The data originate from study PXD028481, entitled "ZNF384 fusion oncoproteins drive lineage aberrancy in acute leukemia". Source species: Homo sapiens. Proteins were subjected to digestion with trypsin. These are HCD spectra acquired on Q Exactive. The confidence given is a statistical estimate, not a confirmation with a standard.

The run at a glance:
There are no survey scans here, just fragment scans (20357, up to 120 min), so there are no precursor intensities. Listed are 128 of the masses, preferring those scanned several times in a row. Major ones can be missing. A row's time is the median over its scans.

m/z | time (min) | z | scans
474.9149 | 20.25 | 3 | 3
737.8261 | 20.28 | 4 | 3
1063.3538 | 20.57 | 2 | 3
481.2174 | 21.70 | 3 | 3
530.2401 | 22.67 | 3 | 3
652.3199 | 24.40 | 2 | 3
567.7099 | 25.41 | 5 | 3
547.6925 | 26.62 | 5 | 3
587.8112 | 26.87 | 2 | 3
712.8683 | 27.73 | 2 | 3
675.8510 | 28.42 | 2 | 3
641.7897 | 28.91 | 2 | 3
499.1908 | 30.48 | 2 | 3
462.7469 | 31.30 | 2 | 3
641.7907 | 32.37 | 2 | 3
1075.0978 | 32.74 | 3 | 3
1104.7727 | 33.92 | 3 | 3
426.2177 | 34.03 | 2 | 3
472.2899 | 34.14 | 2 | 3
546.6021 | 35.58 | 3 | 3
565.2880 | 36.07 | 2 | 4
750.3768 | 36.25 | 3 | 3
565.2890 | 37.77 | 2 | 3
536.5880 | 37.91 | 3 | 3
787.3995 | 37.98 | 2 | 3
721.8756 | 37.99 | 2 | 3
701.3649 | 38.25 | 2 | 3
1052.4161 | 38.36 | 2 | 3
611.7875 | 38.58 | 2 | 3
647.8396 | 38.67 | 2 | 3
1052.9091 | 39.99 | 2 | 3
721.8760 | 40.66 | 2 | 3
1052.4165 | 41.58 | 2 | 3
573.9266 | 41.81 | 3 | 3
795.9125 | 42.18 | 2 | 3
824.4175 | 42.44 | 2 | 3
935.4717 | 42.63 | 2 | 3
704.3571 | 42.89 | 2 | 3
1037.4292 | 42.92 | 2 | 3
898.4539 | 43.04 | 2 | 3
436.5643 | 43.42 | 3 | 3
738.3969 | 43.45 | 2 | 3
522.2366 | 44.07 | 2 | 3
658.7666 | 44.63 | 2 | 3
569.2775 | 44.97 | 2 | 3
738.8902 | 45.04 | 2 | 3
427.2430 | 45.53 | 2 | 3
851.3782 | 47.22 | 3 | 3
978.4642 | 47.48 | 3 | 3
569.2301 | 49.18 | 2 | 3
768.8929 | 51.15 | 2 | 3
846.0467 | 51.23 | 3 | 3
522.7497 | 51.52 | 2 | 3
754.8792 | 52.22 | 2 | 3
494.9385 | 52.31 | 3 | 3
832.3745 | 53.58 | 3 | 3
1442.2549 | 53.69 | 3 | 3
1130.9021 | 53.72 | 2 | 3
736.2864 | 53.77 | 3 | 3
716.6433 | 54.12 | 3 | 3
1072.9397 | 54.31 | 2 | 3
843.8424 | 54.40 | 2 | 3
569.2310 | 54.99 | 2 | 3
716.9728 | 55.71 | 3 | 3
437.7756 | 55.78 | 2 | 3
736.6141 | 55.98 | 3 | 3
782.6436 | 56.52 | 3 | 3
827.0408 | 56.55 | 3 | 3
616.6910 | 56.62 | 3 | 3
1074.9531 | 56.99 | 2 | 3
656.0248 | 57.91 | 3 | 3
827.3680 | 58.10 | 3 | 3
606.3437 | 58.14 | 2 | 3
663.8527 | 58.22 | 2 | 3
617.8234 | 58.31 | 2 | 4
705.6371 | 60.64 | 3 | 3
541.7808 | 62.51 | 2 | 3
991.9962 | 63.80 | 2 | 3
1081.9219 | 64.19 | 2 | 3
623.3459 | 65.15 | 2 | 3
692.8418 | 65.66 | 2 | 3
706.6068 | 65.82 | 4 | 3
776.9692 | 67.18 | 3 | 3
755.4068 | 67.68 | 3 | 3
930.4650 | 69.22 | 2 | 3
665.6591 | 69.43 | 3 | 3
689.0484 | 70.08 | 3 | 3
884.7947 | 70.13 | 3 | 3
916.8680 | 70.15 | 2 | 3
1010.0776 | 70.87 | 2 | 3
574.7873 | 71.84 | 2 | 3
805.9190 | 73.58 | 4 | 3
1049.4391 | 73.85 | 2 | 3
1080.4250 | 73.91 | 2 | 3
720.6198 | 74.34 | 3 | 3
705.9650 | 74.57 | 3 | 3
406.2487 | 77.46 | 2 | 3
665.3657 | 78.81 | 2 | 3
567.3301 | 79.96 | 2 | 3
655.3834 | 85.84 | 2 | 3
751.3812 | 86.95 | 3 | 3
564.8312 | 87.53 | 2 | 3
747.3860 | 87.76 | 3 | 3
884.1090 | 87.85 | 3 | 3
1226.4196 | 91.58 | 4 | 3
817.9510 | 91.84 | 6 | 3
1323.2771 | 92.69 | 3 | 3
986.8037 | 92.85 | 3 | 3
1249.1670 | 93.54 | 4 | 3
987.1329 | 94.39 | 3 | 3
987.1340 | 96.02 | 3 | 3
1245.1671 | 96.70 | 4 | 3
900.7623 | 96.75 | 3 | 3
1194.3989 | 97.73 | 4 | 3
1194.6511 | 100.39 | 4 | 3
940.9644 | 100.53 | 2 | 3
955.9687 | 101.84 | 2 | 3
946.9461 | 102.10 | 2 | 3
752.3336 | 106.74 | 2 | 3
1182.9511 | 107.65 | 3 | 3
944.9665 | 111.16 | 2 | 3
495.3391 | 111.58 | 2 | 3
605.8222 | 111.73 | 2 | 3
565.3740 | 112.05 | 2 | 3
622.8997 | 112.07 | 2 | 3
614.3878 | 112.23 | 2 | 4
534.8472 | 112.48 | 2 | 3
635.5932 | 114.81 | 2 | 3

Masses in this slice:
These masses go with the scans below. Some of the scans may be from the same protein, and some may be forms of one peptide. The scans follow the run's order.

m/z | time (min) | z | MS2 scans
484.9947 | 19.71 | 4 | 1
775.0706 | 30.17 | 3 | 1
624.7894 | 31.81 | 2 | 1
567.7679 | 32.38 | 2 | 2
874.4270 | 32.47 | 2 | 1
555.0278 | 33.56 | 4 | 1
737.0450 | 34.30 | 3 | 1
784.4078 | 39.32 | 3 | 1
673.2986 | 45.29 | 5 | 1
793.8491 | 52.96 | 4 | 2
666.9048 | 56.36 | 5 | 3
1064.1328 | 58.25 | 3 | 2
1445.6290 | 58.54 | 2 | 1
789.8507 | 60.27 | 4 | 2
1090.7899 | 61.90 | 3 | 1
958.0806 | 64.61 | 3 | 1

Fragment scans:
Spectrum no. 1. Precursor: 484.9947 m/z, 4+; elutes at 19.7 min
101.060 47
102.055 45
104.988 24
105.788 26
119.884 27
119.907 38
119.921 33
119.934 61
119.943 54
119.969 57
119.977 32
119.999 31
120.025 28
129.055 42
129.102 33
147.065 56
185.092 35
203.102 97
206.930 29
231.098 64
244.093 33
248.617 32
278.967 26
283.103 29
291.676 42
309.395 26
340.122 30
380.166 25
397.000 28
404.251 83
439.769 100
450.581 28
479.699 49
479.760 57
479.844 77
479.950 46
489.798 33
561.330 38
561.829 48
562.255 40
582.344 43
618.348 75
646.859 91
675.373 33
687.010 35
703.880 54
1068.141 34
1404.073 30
Matched peaks: imm(E) (102.06), a2 (203.10), b2 (231.10), EGG internal (244.09), y5++ (291.68), y7++ (404.25), y8++ (439.77), y15+++ (450.58), y11++ (561.33), y11++ isotope (561.83), y5 (582.34), y13++ (618.35), y14++ (646.86), y15++ (675.37), y16++ (703.88)
Best hit: TEEGGGGGGGGGSVAPKPPRGR (good)
Source protein: Zinc finger protein 384 (ZNF384, Q8TF68)

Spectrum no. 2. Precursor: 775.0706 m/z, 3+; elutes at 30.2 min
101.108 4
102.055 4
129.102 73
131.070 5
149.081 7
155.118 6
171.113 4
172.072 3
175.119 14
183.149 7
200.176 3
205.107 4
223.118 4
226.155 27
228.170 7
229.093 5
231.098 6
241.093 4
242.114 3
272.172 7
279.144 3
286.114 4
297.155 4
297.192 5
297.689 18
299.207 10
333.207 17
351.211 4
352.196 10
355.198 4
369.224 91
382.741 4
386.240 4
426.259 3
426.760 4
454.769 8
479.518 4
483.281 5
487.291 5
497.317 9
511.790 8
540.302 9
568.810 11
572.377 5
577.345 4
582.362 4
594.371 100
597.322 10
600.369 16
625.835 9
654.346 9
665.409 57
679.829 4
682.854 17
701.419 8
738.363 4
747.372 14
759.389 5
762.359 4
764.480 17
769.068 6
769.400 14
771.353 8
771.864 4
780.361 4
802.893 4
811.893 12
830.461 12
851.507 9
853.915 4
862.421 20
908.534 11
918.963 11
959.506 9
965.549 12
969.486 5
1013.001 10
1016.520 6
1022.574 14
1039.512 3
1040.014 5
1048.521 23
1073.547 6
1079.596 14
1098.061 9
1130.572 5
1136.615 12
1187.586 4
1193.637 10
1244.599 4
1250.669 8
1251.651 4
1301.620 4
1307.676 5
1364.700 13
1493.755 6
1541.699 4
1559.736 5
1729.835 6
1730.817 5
Matched peaks: a1 (101.11), imm(E) (102.06), VA internal (171.11), GGG internal (172.07), y1 (175.12), a2 (200.18), PK internal (226.16), b2 (228.17), GGGG internal (229.09), TE internal (231.10), y2 (272.17), APK internal (297.19), y5++ (297.69), b3 (299.21), y6++ (333.21), b7++ (351.21), y3-NH3 (352.20), SVAP internal (355.20), y3 (369.22), y7++ (382.74), b4 (386.24), y8++ (426.26), y8++ isotope (426.76), y9++ (454.77), y10++ (483.28), b5 (487.29), y4 (497.32), y11++ (511.79), y12++ (540.30), y13++ (568.81), a6 (572.38), y5-NH3 (577.35), b6-H2O (582.36), y5 (594.37), y14++ (597.32), b6 (600.37), y15++ (625.84), y16++ (654.35), y6 (665.41), b16++ (679.83), y17++ (682.85), b7 (701.42), y18-H2O++ (738.36), y18++ (747.37), y7 (764.48), p-H2O+++ (769.07), p-NH3+++ (769.40), b19-H2O++ (771.35), b19-NH3++ (771.86), b19++ (780.36), y19-H2O++ (802.89), y19++ (811.89), b8 (830.46), y8 (851.51), y20-NH3++ (853.92), y20++ (862.42), y9 (908.53), y21++ (918.96), b9 (959.51), y10 (965.55), y22++ (969.49), y23++ (1013.00), b10 (1016.52), y11 (1022.57), y24-H2O++ (1039.51), y24-NH3++ (1040.01), y24++ (1048.52), b11 (1073.55), y12 (1079.60), y25++ (1098.06), b12 (1130.57), y13 (1136.62), b13 (1187.59), y14 (1193.64), b14 (1244.60), y15 (1250.67), b15 (1301.62), y16 (1307.68), y17 (1364.70), y18 (1493.76), b19-H2O (1541.70), b19 (1559.74), b21 (1729.84)
Best hit: KVASTLTEEGGGGGGGGGSVAPKPPR (firm)
Source protein: Zinc finger protein 384 (ZNF384, Q8TF68)

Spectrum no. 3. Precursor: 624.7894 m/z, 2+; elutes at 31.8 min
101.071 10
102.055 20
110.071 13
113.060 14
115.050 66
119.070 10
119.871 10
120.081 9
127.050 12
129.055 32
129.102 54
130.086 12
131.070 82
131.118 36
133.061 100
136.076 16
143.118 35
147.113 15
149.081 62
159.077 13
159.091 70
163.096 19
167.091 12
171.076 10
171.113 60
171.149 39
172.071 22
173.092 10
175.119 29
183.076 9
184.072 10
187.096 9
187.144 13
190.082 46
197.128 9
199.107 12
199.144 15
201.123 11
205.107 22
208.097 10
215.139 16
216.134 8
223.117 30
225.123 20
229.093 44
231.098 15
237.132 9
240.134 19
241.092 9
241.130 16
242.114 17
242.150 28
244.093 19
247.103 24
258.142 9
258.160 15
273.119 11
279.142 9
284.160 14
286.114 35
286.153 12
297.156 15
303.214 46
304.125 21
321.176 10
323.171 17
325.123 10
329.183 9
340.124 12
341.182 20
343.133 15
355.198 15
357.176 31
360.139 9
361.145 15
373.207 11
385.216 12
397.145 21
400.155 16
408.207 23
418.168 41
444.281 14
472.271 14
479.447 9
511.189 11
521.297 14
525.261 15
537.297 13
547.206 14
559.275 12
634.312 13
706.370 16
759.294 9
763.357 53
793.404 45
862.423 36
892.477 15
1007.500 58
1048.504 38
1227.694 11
Matched peaks: imm(E) (102.06), y2-H2O (115.05), y2 (133.06), a2 (143.12), b2 (171.11), y3-H2O (172.07), y3 (190.08), y4-H2O (229.09), b3-H2O (240.13), y4 (247.10), b3 (258.14), y5 (304.13), b4-H2O (341.18), y6 (361.15), y7 (418.17), a5 (444.28), b5 (472.27), y8 (547.21), y10-H2O (759.29)
Best hit: VASTLTEEGGGGGGG (firm)
Source protein: Zinc finger protein 384 (ZNF384, Q8TF68)

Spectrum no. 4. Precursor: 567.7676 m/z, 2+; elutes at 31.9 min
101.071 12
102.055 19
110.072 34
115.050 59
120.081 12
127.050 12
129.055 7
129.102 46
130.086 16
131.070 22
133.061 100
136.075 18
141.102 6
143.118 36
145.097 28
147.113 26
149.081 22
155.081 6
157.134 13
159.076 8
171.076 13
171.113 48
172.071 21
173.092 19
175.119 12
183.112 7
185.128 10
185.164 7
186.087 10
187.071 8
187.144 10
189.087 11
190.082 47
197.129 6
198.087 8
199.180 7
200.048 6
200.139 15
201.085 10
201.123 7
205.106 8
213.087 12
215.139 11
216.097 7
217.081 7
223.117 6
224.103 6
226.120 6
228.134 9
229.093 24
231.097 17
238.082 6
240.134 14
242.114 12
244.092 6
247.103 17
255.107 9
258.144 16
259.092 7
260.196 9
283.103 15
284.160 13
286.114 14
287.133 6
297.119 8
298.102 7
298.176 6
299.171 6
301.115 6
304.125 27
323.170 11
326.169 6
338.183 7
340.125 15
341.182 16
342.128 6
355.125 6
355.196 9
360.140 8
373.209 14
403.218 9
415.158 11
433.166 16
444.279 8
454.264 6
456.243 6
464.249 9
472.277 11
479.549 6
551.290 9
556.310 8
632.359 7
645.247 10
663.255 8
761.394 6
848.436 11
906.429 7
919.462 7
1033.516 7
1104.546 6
Relative to scan 3, this peptide measures about 114.04 Da lighter. Shared peaks include scan 3's b2, b3, b5, y2, y3, y4 and y5. Shifted by that mass: that scan's y8 to 433.17 (y6 here).
Matched peaks: imm(E) (102.06), y2-H2O (115.05), y2 (133.06), a2 (143.12), b2 (171.11), y3-H2O (172.07), y3 (190.08), y4-H2O (229.09), b3-H2O (240.13), EGG internal (244.09), y4 (247.10), b3 (258.14), EGGG internal (301.12), y5 (304.13), b4-H2O (341.18), TEE-H2O internal (342.13), TEE internal (360.14), ASTL internal (373.21), STLT internal (403.22), y6-H2O (415.16), y6 (433.17), a5 (444.28), b5-H2O (454.26), b5 (472.28), y8-H2O (645.25), y8 (663.26)
Best hit: VASTLTEEGGGGG (firm)
Source protein: Zinc finger protein 384 (ZNF384, Q8TF68)

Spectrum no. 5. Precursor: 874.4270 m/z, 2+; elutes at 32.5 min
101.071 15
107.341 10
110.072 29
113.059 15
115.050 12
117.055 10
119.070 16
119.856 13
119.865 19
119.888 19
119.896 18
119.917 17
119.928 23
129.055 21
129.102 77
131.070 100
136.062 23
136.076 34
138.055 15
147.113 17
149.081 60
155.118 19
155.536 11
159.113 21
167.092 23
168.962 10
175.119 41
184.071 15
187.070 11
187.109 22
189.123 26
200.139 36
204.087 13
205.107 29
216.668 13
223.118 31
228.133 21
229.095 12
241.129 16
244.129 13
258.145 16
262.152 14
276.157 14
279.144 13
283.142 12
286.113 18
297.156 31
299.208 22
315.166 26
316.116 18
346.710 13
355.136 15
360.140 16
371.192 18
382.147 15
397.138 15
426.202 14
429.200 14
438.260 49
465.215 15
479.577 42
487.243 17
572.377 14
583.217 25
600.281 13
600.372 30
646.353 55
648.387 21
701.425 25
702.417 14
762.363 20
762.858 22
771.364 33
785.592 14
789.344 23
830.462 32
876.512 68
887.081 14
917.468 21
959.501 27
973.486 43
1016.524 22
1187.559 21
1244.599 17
Against scan 2, this peptide measures about 575.35 Da lighter. Shared peaks include scan 2's b3, b6, b7, b8, b9, b10 and b14. Moved by the same mass: that scan's y7 to 189.12 (y2 here), y8 to 276.16 (y3 here), y17 to 789.34 (y12 here).
Matched peaks: y2 (189.12), y3-H2O (258.15), y3 (276.16), b3 (299.21), y4-H2O (315.17), a6 (572.38), y9-H2O (600.28), b6 (600.37), b7 (701.43), b19-H2O++ (771.36), y12 (789.34), b8 (830.46), b9 (959.50), b10 (1016.52), b14 (1244.60)
Best hit: KVASTLTEEGGGGGGGGGSVA (good)
Source protein: Zinc finger protein 384 (ZNF384, Q8TF68)

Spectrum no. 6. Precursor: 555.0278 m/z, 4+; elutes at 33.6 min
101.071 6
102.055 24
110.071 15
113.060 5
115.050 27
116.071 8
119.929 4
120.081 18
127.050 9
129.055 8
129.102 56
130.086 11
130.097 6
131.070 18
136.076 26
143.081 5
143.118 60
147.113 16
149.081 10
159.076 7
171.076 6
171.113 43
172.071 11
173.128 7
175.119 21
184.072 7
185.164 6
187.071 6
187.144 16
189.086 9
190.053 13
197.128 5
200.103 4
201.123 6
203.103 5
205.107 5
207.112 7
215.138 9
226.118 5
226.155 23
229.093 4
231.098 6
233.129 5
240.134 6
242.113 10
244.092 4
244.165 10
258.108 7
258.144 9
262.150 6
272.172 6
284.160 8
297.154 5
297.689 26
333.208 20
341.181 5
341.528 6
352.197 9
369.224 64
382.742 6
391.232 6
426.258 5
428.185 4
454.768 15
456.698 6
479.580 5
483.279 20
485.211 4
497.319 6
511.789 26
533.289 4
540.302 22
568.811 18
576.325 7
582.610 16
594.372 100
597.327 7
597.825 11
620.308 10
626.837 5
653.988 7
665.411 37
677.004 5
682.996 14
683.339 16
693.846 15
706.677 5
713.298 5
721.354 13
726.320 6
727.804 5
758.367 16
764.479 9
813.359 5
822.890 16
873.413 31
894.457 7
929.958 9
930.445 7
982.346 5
Relative to scan 2, this peptide measures about 106.11 Da lighter. Recurring here: scan 2's y7++, y8++, y9++, y10++, y11++, y12++, y13++ and y14++.
Matched peaks: imm(E) (102.06), GG internal (115.05), a2 (143.12), AS internal (159.08), ST-H2O internal (171.08), b2 (171.11), GGG internal (172.07), y1 (175.12), TL-CO internal (187.14), ST internal (189.09), TL-H2O internal (197.13), TE-CO internal (203.10), TL internal (215.14), PK internal (226.16), GGGG internal (229.09), TE internal (231.10), b3-H2O (240.13), b3 (258.14), y2 (272.17), y5++ (297.69), y6++ (333.21), b4-H2O (341.18), y11+++ (341.53), y3-NH3 (352.20), y3 (369.22), y7++ (382.74), y8++ (426.26), y9++ (454.77), y10++ (483.28), y4 (497.32), y11++ (511.79), y12++ (540.30), y13++ (568.81), y20+++ (582.61), y5 (594.37), y14++ (597.33), y21+++ (620.31), y22+++ (653.99), y6 (665.41), y23+++ (683.00), y24+++ (706.68), y18++ (758.37), y7 (764.48), y19++ (822.89), y20++ (873.41), y21++ (929.96)
Best hit: VASTLTEEGGGGGGGGGSVAPKPPR + a sodium ion in place of a proton (+21.982 Da) (site open) (good)
Source protein: Zinc finger protein 384 (ZNF384, Q8TF68)

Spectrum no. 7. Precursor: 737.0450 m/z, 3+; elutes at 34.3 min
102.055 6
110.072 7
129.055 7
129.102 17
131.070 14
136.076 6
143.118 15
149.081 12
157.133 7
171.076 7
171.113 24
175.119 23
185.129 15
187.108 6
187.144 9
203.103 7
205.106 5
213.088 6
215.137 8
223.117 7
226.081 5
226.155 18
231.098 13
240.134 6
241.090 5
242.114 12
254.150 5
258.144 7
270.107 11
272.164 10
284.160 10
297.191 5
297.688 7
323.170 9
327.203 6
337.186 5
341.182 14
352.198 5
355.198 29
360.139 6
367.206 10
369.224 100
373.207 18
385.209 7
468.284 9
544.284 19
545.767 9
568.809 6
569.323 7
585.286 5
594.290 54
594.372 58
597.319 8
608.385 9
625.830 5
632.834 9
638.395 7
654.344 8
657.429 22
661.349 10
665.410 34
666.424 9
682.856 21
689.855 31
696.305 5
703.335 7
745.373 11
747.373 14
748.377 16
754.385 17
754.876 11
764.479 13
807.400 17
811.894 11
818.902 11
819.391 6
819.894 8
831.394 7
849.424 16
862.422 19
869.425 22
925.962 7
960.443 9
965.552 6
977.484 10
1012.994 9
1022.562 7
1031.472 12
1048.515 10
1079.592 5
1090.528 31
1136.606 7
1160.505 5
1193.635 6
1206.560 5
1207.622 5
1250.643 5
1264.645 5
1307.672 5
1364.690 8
Matched peaks: no assignments
Best hit: no reliable match

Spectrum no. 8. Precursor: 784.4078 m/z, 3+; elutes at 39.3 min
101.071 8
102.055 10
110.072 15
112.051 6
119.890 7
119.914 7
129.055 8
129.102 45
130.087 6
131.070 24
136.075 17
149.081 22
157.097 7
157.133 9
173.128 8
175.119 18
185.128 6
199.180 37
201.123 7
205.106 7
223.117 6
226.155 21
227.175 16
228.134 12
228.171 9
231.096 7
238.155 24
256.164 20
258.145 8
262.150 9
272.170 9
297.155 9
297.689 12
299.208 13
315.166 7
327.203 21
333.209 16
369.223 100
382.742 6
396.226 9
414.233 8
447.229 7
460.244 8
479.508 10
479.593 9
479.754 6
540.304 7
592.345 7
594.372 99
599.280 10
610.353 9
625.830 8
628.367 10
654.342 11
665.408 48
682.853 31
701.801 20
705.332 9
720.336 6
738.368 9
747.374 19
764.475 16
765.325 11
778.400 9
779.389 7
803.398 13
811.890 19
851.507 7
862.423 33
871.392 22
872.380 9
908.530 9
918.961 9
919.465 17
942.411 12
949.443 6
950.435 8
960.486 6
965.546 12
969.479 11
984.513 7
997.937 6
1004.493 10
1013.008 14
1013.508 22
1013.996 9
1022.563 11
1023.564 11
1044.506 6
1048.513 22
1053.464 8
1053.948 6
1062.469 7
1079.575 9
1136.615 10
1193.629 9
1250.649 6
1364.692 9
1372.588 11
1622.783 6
Relative to scan 2, this peptide measures about 28.01 Da heavier. Recurring here: that scan's y17++, y18++, y19++, y20++, y21++, y22++, y23++ and y24++. Shifted by that mass: that scan's b6 to 628.37.
Matched peaks: imm(E) (102.06), a1 (129.10), b1 (157.10), y1 (175.12), PK internal (226.16), a2 (228.17), TE internal (231.10), b2-H2O (238.16), b2 (256.16), b5++ (258.15), y2 (272.17), y5++ (297.69), a3 (299.21), GSVA internal (315.17), b3 (327.20), y6++ (333.21), y3 (369.22), y7++ (382.74), b4-H2O (396.23), b4 (414.23), y12++ (540.30), y5 (594.37), b13-H2O++ (599.28), b6-H2O (610.35), y15++ (625.83), b6 (628.37), y16++ (654.34), y6 (665.41), y17++ (682.85), y18-H2O++ (738.37), y18++ (747.37), y7 (764.48), p-H2O+++ (778.40), y19++ (811.89), y8 (851.51), y20++ (862.42), y9 (908.53), y21++ (918.96), y21++ isotope (919.47), y22-H2O++ (960.49), y10 (965.55), y22++ (969.48), y23-NH3++ (1004.49), y23++ (1013.01), y23++ isotope (1013.51), y11 (1022.56), y11 isotope (1023.56), b10 (1044.51), y24++ (1048.51), y12 (1079.58), y13 (1136.62), y14 (1193.63), y15 (1250.65), y17 (1364.69), y19 (1622.78)
Best hit: [Formyl]-KVASTLTEEGGGGGGGGGSVAPKPPR (fair); K[Formyl]VASTLTEEGGGGGGGGGSVAPKPPR (speculative)
The peaks do not settle the modification site.
Source protein: Zinc finger protein 384 (ZNF384, Q8TF68)

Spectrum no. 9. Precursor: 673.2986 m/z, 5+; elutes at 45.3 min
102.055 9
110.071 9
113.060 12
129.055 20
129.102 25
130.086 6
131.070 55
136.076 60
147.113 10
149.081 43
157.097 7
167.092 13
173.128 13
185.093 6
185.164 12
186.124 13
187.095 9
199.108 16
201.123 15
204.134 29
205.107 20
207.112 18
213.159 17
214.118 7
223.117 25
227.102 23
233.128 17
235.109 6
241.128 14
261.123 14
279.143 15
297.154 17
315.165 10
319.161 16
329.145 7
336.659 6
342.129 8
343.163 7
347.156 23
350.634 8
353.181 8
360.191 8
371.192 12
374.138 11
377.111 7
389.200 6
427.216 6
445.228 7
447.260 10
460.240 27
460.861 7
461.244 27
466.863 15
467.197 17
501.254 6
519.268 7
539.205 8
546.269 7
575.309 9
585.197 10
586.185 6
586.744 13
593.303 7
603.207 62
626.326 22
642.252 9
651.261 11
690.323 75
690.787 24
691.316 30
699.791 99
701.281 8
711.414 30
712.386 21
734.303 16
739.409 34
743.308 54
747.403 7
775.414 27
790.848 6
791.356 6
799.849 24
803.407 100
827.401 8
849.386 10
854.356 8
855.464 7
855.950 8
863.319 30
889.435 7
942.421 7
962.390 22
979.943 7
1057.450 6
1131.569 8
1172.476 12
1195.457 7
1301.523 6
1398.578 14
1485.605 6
Matched peaks: imm(E) (102.06), imm(H) (110.07), y1-H2O (129.10), y1-NH3 (130.09), imm(Y) (136.08), y1 (147.11), SP-CO internal (157.10), LS-CO internal (173.13), SP internal (185.09), VL-CO internal (185.16), y2-H2O (186.12), PE-CO internal (199.11), LS internal (201.12), y2 (204.13), VL internal (213.16), PE internal (227.10), PY-CO internal (233.13), PY internal (261.12), y3 (319.16), b6-H2O++ (336.66), PED internal (342.13), PYV internal (360.19), PEM[Oxidation] internal (374.14), M[Oxidation]ND internal (377.11), LSPE internal (427.22), y4 (447.26), y12+++ (466.86), y12+++ isotope (467.20), b4 (546.27), y5 (575.31), y10++ (586.74), PEM[Oxidation]ND internal (603.21), b6-CH4SO (626.33), y11++ (651.26), b6 (690.32), y12-H2O++ (690.79), y12++ (699.79), y13-H2O++ (734.30), b7-CH4SO (739.41), y13++ (743.31), a7 (775.41), y14-H2O++ (790.85), y14-H2O++ isotope (791.36), y14++ (799.85), b7 (803.41), y7 (827.40), y15++ (849.39), y8 (942.42), y9 (1057.45), y10 (1172.48), y11 (1301.52), y12 (1398.58), y13 (1485.61)
Best hit: RM[Oxidation]LESGLPEM[Oxidation]NDPYVLSPEDDDDHQKDGK (firm)
Source protein: Zinc finger protein 384 (ZNF384, Q8TF68)

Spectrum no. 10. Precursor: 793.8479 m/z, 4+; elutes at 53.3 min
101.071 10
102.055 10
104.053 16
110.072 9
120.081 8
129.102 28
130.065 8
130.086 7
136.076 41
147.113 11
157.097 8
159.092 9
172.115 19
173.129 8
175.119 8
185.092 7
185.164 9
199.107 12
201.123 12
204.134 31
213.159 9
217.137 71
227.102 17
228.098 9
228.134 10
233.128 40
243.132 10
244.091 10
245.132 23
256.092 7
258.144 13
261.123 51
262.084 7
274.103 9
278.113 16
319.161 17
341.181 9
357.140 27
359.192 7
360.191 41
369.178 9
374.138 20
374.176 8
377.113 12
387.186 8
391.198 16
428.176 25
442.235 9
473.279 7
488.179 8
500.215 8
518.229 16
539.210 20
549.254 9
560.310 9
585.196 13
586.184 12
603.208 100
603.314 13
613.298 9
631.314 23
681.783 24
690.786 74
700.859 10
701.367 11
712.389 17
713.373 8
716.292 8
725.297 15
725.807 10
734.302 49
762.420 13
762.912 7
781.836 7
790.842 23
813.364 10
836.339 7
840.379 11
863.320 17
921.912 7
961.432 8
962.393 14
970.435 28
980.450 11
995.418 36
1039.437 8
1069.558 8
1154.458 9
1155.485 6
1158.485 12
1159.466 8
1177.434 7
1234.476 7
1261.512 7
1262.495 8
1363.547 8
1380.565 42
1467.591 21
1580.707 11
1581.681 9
Matched peaks: imm(Q) (101.07), imm(E) (102.06), imm(M) (104.05), imm(H) (110.07), y1-H2O (129.10), y1-NH3 (130.09), imm(Y) (136.08), y1 (147.11), y2 (204.13), a2 (217.14), b2 (245.13), ESG-H2O internal (256.09), SGL internal (258.14), ESG internal (274.10), y3 (319.16), PYV internal (360.19), PEM[Oxidation] internal (374.14), b3 (374.18), M[Oxidation]ND internal (377.11), LESG internal (387.19), PYVL internal (473.28), PEM[Oxidation]N internal (488.18), b5-H2O (500.22), b5 (518.23), PYVLS internal (560.31), PEM[Oxidation]ND internal (603.21), a6 (603.31), b6-H2O (613.30), b6 (631.31), y12-H2O++ (681.78), y12++ (690.79), y13-H2O++ (725.30), y13++ (734.30), y14-H2O++ (781.84), y14++ (790.84), y15++ (840.38), y16++ (921.91), y17-H2O++ (961.43), y17++ (970.44), y9 (1039.44), y10 (1154.46), y20++ (1158.49), b24++ (1363.55), y12 (1380.57), y13 (1467.59)
Best hit: MLESGLPEM[Oxidation]NDPYVLSPEDD[Dehydrated]DDHQKDGK (speculative); MLESGLPEM[Oxidation]NDPYVLSPEDDD[Dehydrated]DHQKDGK (speculative); MLESGLPEM[Oxidation]NDPYVLSPEDDDD[Dehydrated]HQKDGK (speculative); MLESGLPEM[Oxidation]NDPYVLSPED[Dehydrated]DDDHQKDGK (speculative)
The peaks do not settle the modification site.
Source protein: Zinc finger protein 384 (ZNF384, Q8TF68)

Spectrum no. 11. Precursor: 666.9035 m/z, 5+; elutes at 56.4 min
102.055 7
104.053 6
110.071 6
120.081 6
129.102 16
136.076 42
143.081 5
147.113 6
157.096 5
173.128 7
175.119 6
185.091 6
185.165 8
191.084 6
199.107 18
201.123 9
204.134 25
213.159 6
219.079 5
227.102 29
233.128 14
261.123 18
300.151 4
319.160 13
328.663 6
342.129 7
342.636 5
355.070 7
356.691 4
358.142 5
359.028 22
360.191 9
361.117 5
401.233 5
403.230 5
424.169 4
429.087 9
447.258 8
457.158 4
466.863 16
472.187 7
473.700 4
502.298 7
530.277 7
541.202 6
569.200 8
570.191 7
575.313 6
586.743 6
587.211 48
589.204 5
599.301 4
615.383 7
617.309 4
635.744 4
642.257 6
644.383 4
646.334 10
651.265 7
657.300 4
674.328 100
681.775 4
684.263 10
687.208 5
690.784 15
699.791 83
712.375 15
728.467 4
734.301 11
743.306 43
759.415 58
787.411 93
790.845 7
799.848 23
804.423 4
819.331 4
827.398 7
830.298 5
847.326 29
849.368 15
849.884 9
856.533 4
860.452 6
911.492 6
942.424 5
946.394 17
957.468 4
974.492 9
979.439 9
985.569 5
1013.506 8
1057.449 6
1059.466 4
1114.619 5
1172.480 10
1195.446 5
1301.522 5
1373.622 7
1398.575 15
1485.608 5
Relative to scan 9, this peptide measures about 31.98 Da lighter. The peaks in common include scan 9's y11, y11++, y12, y12++, y12+++, y13, y13++ and y14++.
Matched peaks: imm(E) (102.06), imm(M) (104.05), imm(H) (110.07), y1-H2O (129.10), imm(Y) (136.08), y1 (147.11), SP-CO internal (157.10), LS-CO internal (173.13), SP internal (185.09), VL-CO internal (185.17), PE-CO internal (199.11), LS internal (201.12), y2 (204.13), VL internal (213.16), PE internal (227.10), PY-CO internal (233.13), PY internal (261.12), b5-H2O++ (300.15), y3 (319.16), b6-H2O++ (328.66), PED internal (342.13), y6++ (356.69), PEM internal (358.14), PYV internal (360.19), MND internal (361.12), b3 (401.23), y4 (447.26), PEDD internal (457.16), y12+++ (466.86), PEMN internal (472.19), b4 (530.28), y5 (575.31), y10++ (586.74), PEMND internal (587.21), b5-H2O (599.30), b5 (617.31), y11-H2O++ (642.26), a6 (646.33), y11++ (651.27), b6-NH3 (657.30), b6 (674.33), PEMNDP internal (684.26), PEDDDD internal (687.21), y12-H2O++ (690.78), y12++ (699.79), y6 (712.38), y13-H2O++ (734.30), y13++ (743.31), a7 (759.42), b7 (787.41), y14-H2O++ (790.85), y14++ (799.85), y7 (827.40), y8 (942.42), y17++ (979.44), b9 (1013.51), y9 (1057.45), y10 (1172.48), y11 (1301.52), b12 (1373.62), y12 (1398.58), y13 (1485.61)
Best hit: RMLESGLPEMNDPYVLSPEDDDDHQKDGK (firm)
Source protein: Zinc finger protein 384 (ZNF384, Q8TF68)

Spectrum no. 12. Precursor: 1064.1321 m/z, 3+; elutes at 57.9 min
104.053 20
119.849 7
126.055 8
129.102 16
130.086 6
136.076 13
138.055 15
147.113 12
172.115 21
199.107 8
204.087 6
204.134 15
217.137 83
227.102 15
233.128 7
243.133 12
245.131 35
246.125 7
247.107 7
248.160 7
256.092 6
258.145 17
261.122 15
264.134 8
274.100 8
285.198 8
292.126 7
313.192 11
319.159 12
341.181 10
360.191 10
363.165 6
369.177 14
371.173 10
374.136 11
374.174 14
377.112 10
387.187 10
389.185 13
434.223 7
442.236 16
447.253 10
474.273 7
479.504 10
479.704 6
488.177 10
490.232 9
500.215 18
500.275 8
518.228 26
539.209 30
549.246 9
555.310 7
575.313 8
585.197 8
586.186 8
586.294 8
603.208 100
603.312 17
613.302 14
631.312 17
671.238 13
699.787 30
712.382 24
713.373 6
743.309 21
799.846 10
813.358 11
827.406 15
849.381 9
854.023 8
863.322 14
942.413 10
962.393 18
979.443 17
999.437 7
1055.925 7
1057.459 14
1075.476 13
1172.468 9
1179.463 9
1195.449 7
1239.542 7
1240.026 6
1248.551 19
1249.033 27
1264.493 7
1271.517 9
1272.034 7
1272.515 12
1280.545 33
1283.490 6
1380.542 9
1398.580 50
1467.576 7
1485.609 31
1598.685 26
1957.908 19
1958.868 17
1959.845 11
Relative to scan 9, the neutral mass is about 172.08 Da lighter. Recurring here: that scan's y9, y10, y12, y12++, y13, y13++, y14++ and y15++. Moved by the same mass: that scan's b6 to 518.23 (b5 here), b7 to 631.31 (b6 here).
Matched peaks: imm(M) (104.05), y1-H2O (129.10), y1-NH3 (130.09), imm(Y) (136.08), y1 (147.11), PE-CO internal (199.11), y2 (204.13), a2 (217.14), PE internal (227.10), PY-CO internal (233.13), LE internal (243.13), b2 (245.13), SGL internal (258.15), PY internal (261.12), y3 (319.16), PYV internal (360.19), PEM[Oxidation] internal (374.14), b3 (374.17), M[Oxidation]ND internal (377.11), LESG internal (387.19), y4 (447.25), a5 (490.23), b5-H2O (500.22), b5 (518.23), y5 (575.31), PEM[Oxidation]ND internal (603.21), a6 (603.31), b6-H2O (613.30), b6 (631.31), y12++ (699.79), y6 (712.38), y13++ (743.31), y14++ (799.85), y7 (827.41), y15++ (849.38), y8 (942.41), y17++ (979.44), y9 (1057.46), y10 (1172.47), y22-CH4SO++ (1248.55), y22-H2O++ (1271.52), y22-NH3++ (1272.03), y22++ (1280.55), y11-H2O (1283.49), y12-H2O (1380.54), y12 (1398.58), y13-H2O (1467.58), y13 (1485.61), y14 (1598.69), y17 (1957.91)
Best hit: MLESGLPEM[Oxidation]NDPYVLSPEDDDDHQKDGK (firm)
Source protein: Zinc finger protein 384 (ZNF384, Q8TF68)

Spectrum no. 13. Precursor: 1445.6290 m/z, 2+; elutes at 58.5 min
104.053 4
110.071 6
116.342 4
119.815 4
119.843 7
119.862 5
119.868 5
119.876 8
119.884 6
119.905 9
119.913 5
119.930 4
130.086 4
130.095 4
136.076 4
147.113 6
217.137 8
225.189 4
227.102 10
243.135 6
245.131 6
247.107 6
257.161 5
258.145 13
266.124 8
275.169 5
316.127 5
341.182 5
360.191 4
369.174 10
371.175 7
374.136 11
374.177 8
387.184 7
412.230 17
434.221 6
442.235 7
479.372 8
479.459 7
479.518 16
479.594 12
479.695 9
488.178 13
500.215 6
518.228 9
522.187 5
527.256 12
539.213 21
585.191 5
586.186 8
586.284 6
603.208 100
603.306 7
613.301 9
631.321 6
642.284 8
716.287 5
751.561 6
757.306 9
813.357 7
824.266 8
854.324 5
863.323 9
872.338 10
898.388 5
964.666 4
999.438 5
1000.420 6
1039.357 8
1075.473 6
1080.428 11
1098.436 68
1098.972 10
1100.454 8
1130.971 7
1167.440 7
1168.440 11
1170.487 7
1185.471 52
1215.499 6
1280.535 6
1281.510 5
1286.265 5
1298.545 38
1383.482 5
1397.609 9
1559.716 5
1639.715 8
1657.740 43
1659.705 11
Against scan 12, this peptide measures about 300.13 Da lighter. The peaks in common include scan 12's b2, b3, b5, b6 and y1. Moved by the same mass: scan 12's y8 to 642.28 (y5 here), y10 to 872.34 (y7 here), y12 to 1098.44 (y9 here), y13 to 1185.47 (y10 here), y14 to 1298.55 (y11 here).
Matched peaks: imm(M) (104.05), imm(H) (110.07), y1-NH3 (130.09), imm(Y) (136.08), y1 (147.11), a2 (217.14), PE internal (227.10), LE internal (243.14), b2 (245.13), y2-H2O (257.16), y2-NH3 (258.15), HQ internal (266.12), y2 (275.17), PYV internal (360.19), PEM[Oxidation] internal (374.14), b3 (374.18), y3 (412.23), PEM[Oxidation]N internal (488.18), b5-H2O (500.22), b5 (518.23), y4 (527.26), PEM[Oxidation]ND internal (603.21), b6-H2O (613.30), b6 (631.32), y5 (642.28), y6 (757.31), y7-H2O (854.32), y7 (872.34), y9-H2O (1080.43), y9 (1098.44), b10-H2O (1100.45), y10-H2O (1167.44), y10-NH3 (1168.44), y10 (1185.47), b11-H2O (1215.50), y11-H2O (1280.54), y11-NH3 (1281.51), y11 (1298.55), y12 (1397.61), y14-H2O (1639.72), y14 (1657.74)
Best hit: MLESGLPEM[Oxidation]NDPYVLSPEDDDDHQK (firm)
Source protein: Zinc finger protein 384 (ZNF384, Q8TF68)

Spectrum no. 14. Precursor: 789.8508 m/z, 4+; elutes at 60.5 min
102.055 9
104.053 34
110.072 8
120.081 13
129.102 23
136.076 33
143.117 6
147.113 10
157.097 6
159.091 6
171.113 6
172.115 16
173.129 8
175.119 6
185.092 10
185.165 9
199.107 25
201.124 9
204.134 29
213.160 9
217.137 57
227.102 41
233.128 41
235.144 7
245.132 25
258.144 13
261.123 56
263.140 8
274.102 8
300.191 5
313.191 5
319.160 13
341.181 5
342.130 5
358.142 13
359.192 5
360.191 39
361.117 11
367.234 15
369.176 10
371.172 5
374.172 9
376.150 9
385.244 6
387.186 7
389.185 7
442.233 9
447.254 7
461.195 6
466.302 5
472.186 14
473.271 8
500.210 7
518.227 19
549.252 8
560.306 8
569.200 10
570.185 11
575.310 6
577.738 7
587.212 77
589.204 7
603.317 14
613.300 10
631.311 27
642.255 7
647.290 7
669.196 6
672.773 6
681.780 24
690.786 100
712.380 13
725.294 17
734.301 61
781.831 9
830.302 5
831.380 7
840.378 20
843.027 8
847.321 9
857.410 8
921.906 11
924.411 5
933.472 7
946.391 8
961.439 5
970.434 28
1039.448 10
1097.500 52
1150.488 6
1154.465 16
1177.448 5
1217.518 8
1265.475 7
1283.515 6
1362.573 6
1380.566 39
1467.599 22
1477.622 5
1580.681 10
Matched peaks: imm(E) (102.06), imm(M) (104.05), imm(H) (110.07), y1-H2O (129.10), imm(Y) (136.08), GL-CO internal (143.12), y1 (147.11), SP-CO internal (157.10), GL internal (171.11), LS-CO internal (173.13), SP internal (185.09), VL-CO internal (185.17), PE-CO internal (199.11), LS internal (201.12), y2 (204.13), VL internal (213.16), a2 (217.14), PE internal (227.10), PY-CO internal (233.13), YV-CO internal (235.14), b2 (245.13), SGL internal (258.14), PY internal (261.12), YV internal (263.14), ESG internal (274.10), VLS internal (300.19), y3 (319.16), PED internal (342.13), PEM internal (358.14), PYV internal (360.19), MND internal (361.12), b3 (374.17), DPY internal (376.15), LESG internal (387.19), y4 (447.25), PEMN internal (472.19), b5-H2O (500.21), b5 (518.23), PYVLS internal (560.31), y5 (575.31), y10++ (577.74), PEMND internal (587.21), a6 (603.32), b6-H2O (613.30), b6 (631.31), y11++ (642.26), y17+++ (647.29), PEDDD[Dehydrated]D internal (669.20), y12-H2O++ (681.78), y12++ (690.79), y6 (712.38), y13-H2O++ (725.29), y13++ (734.30), y14-H2O++ (781.83), y15-H2O++ (831.38), y15++ (840.38), b8 (857.41), y16++ (921.91), y8 (924.41), y17-H2O++ (961.44), y17++ (970.43), y9 (1039.45), y20++ (1150.49), y10 (1154.47), b11 (1217.52), y11 (1283.52), y12 (1380.57), y13 (1467.60), b13 (1477.62), y14 (1580.68)
Best hit: MLESGLPEMNDPYVLSPEDDD[Dehydrated]DHQKDGK (tentative); MLESGLPEMNDPYVLSPEDDDD[Dehydrated]HQKDGK (tentative); MLESGLPEMNDPYVLSPEDD[Dehydrated]DDHQKDGK (speculative)
The peaks do not settle the modification site.
Source protein: Zinc finger protein 384 (ZNF384, Q8TF68)

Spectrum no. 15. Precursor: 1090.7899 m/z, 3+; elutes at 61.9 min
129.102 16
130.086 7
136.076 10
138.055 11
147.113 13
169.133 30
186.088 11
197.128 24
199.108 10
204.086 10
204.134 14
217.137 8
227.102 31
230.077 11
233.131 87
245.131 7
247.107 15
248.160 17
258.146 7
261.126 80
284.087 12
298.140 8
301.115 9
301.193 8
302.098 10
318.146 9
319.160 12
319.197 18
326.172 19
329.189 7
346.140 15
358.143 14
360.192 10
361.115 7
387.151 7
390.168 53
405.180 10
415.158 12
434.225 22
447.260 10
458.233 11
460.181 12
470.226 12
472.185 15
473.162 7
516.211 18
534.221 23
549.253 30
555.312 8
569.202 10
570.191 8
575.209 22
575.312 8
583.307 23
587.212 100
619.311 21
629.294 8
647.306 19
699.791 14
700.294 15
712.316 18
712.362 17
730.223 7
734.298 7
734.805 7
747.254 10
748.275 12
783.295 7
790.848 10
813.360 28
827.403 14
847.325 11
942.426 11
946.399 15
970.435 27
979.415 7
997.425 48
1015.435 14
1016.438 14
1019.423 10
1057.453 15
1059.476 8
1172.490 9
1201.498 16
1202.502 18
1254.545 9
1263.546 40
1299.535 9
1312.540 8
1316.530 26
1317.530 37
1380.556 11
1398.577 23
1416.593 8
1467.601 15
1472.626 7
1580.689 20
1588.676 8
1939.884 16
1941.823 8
Compared with scan 12, the neutral mass is about 79.97 Da heavier. The peaks in common include scan 12's y4, y5, y7, y8, y9, y10, y12 and y12++. Shifted by that mass, divided by the ion's charge: scan 12's y13++ to 783.30, y17++ to 1019.42.
Matched peaks: y1-H2O (129.10), y1-NH3 (130.09), imm(Y) (136.08), y1 (147.11), b2-CH4SO (197.13), y2 (204.13), a2 (233.13), SGL internal (258.15), b2 (261.13), y3 (319.16), b3-CH4SO (326.17), PEM internal (358.14), PYV internal (360.19), MND internal (361.12), b3 (390.17), y4 (447.26), b5-CH4SO (470.23), PEMN internal (472.19), b5-H2O (516.21), b5 (534.22), y5 (575.31), b6-CH4SO (583.31), PEMND internal (587.21), a6 (619.31), b6-H2O (629.29), b6 (647.31), y12++ (699.79), y12++ isotope (700.29), y13-H3PO4++ (734.30), y13-H3PO4++ isotope (734.81), y13++ (783.30), y14-H3PO4++ (790.85), y7 (827.40), y8 (942.43), y17-H3PO4++ (970.44), y17++ (1019.42), y9 (1057.45), y10 (1172.49), y22-H3PO4++ (1263.55), b23-H3PO4++ (1299.54), y22++ (1312.54), y12-H2O (1380.56), y12 (1398.58), y13-H3PO4 (1467.60), y14-H3PO4 (1580.69), y17-H3PO4 (1939.88)
Best hit: M[Oxidation]LESGLPEMNDPYVLS[Phospho]PEDDDDHQKDGK (firm)
Source protein: Zinc finger protein 384 (ZNF384, Q8TF68)

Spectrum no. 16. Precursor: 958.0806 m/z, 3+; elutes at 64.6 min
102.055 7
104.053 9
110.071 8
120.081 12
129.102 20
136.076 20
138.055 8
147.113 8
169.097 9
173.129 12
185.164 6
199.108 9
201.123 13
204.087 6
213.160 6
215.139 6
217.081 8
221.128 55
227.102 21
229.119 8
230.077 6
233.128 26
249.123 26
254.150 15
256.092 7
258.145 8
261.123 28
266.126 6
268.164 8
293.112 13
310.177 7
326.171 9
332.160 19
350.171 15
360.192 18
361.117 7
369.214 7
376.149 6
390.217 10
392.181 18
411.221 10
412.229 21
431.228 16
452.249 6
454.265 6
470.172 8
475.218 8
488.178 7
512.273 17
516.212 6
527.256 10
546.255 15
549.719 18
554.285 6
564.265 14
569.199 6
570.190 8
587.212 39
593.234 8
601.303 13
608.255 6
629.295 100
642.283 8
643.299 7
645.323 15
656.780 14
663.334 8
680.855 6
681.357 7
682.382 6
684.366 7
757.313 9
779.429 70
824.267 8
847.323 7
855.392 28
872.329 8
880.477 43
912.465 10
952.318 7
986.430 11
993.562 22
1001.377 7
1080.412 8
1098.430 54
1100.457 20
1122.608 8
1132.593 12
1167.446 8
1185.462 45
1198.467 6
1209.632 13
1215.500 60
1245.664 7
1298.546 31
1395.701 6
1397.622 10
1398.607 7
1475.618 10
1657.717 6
Compared with scan 13, the neutral mass is about 18.02 Da lighter. Recurring here: scan 13's y5, y6, y7, y9, y10, y11, y12 and y14.
Matched peaks: imm(E) (102.06), imm(M) (104.05), imm(H) (110.07), y1-H2O (129.10), imm(Y) (136.08), y1 (147.11), LS-CO internal (173.13), VL-CO internal (185.16), PE-CO internal (199.11), LS internal (201.12), VL internal (213.16), PE internal (227.10), ND internal (230.08), a2 (233.13), E[Dehydrated]SG internal (256.09), y2-NH3 (258.15), b2 (261.12), HQ internal (266.13), GLP internal (268.16), PYV internal (360.19), MND internal (361.12), DPY internal (376.15), y3 (412.23), DPYV internal (475.22), b5 (516.21), y4 (527.26), y9++ (549.72), PEMND internal (587.21), y10++ (593.23), a6 (601.30), b6 (629.30), y5 (642.28), y6 (757.31), b8 (855.39), y7 (872.33), b9 (986.43), y8 (1001.38), y9-H2O (1080.41), y9 (1098.43), y10-H2O (1167.45), y10 (1185.46), b11-NH3 (1198.47), b11 (1215.50), y11 (1298.55), y12 (1397.62), b13 (1475.62), y14 (1657.72)
Best hit: M[Oxidation]LE[Dehydrated]SGLPEMNDPYVLSPEDDDDHQK (tentative); M[Oxidation]LESGLPE[Dehydrated]MNDPYVLSPEDDDDHQK (speculative); M[Oxidation]LESGLPEMND[Dehydrated]PYVLSPEDDDDHQK (speculative); M[Oxidation]LES[Dehydrated]GLPEMNDPYVLSPEDDDDHQK (speculative)
The peaks do not settle the modification site.
Source protein: Zinc finger protein 384 (ZNF384, Q8TF68)

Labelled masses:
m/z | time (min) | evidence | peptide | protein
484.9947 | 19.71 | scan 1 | TEEGGGGGGGGGSVAPKPPRGR | ZNF384
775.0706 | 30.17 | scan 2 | KVASTLTEEGGGGGGGGGSVAPKPPR | ZNF384
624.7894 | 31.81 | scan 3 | VASTLTEEGGGGGGG | ZNF384
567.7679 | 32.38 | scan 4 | VASTLTEEGGGGG | ZNF384
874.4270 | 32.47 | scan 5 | KVASTLTEEGGGGGGGGGSVA | ZNF384
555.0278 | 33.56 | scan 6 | VASTLTEEGGGGGGGGGSVAPKPPR, carrying a sodium ion in place of a proton (+21.982 Da) at an undetermined site | ZNF384
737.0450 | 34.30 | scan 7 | unlabelled | -
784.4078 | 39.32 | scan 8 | [Formyl]-KVASTLTEEGGGGGGGGGSVAPKPPR (site uncertain) | ZNF384
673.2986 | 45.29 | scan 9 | RM[Oxidation]LESGLPEM[Oxidation]NDPYVLSPEDDDDHQKDGK | ZNF384
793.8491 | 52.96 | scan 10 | MLESGLPEM[Oxidation]NDPYVLSPEDD[Dehydrated]DDHQKDGK (site uncertain) | ZNF384
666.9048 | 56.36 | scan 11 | RMLESGLPEMNDPYVLSPEDDDDHQKDGK | ZNF384
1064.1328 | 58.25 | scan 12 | MLESGLPEM[Oxidation]NDPYVLSPEDDDDHQKDGK | ZNF384
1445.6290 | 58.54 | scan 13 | MLESGLPEM[Oxidation]NDPYVLSPEDDDDHQK | ZNF384
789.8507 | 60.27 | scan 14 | MLESGLPEMNDPYVLSPEDDD[Dehydrated]DHQKDGK (site uncertain) | ZNF384
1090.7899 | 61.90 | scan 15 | M[Oxidation]LESGLPEMNDPYVLS[Phospho]PEDDDDHQKDGK | ZNF384
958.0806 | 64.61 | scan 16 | M[Oxidation]LE[Dehydrated]SGLPEMNDPYVLSPEDDDDHQK (site uncertain) | ZNF384

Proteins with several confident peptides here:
- Scans 1, 2, 3, 4, 5, 6, 8, 9, 10, 11, 12, 13, 14, 15 and 16: 9 peptides of Zinc finger protein 384 (ZNF384, Q8TF68). These scans cover residues 167-194 and 198-226 of its 577 residues.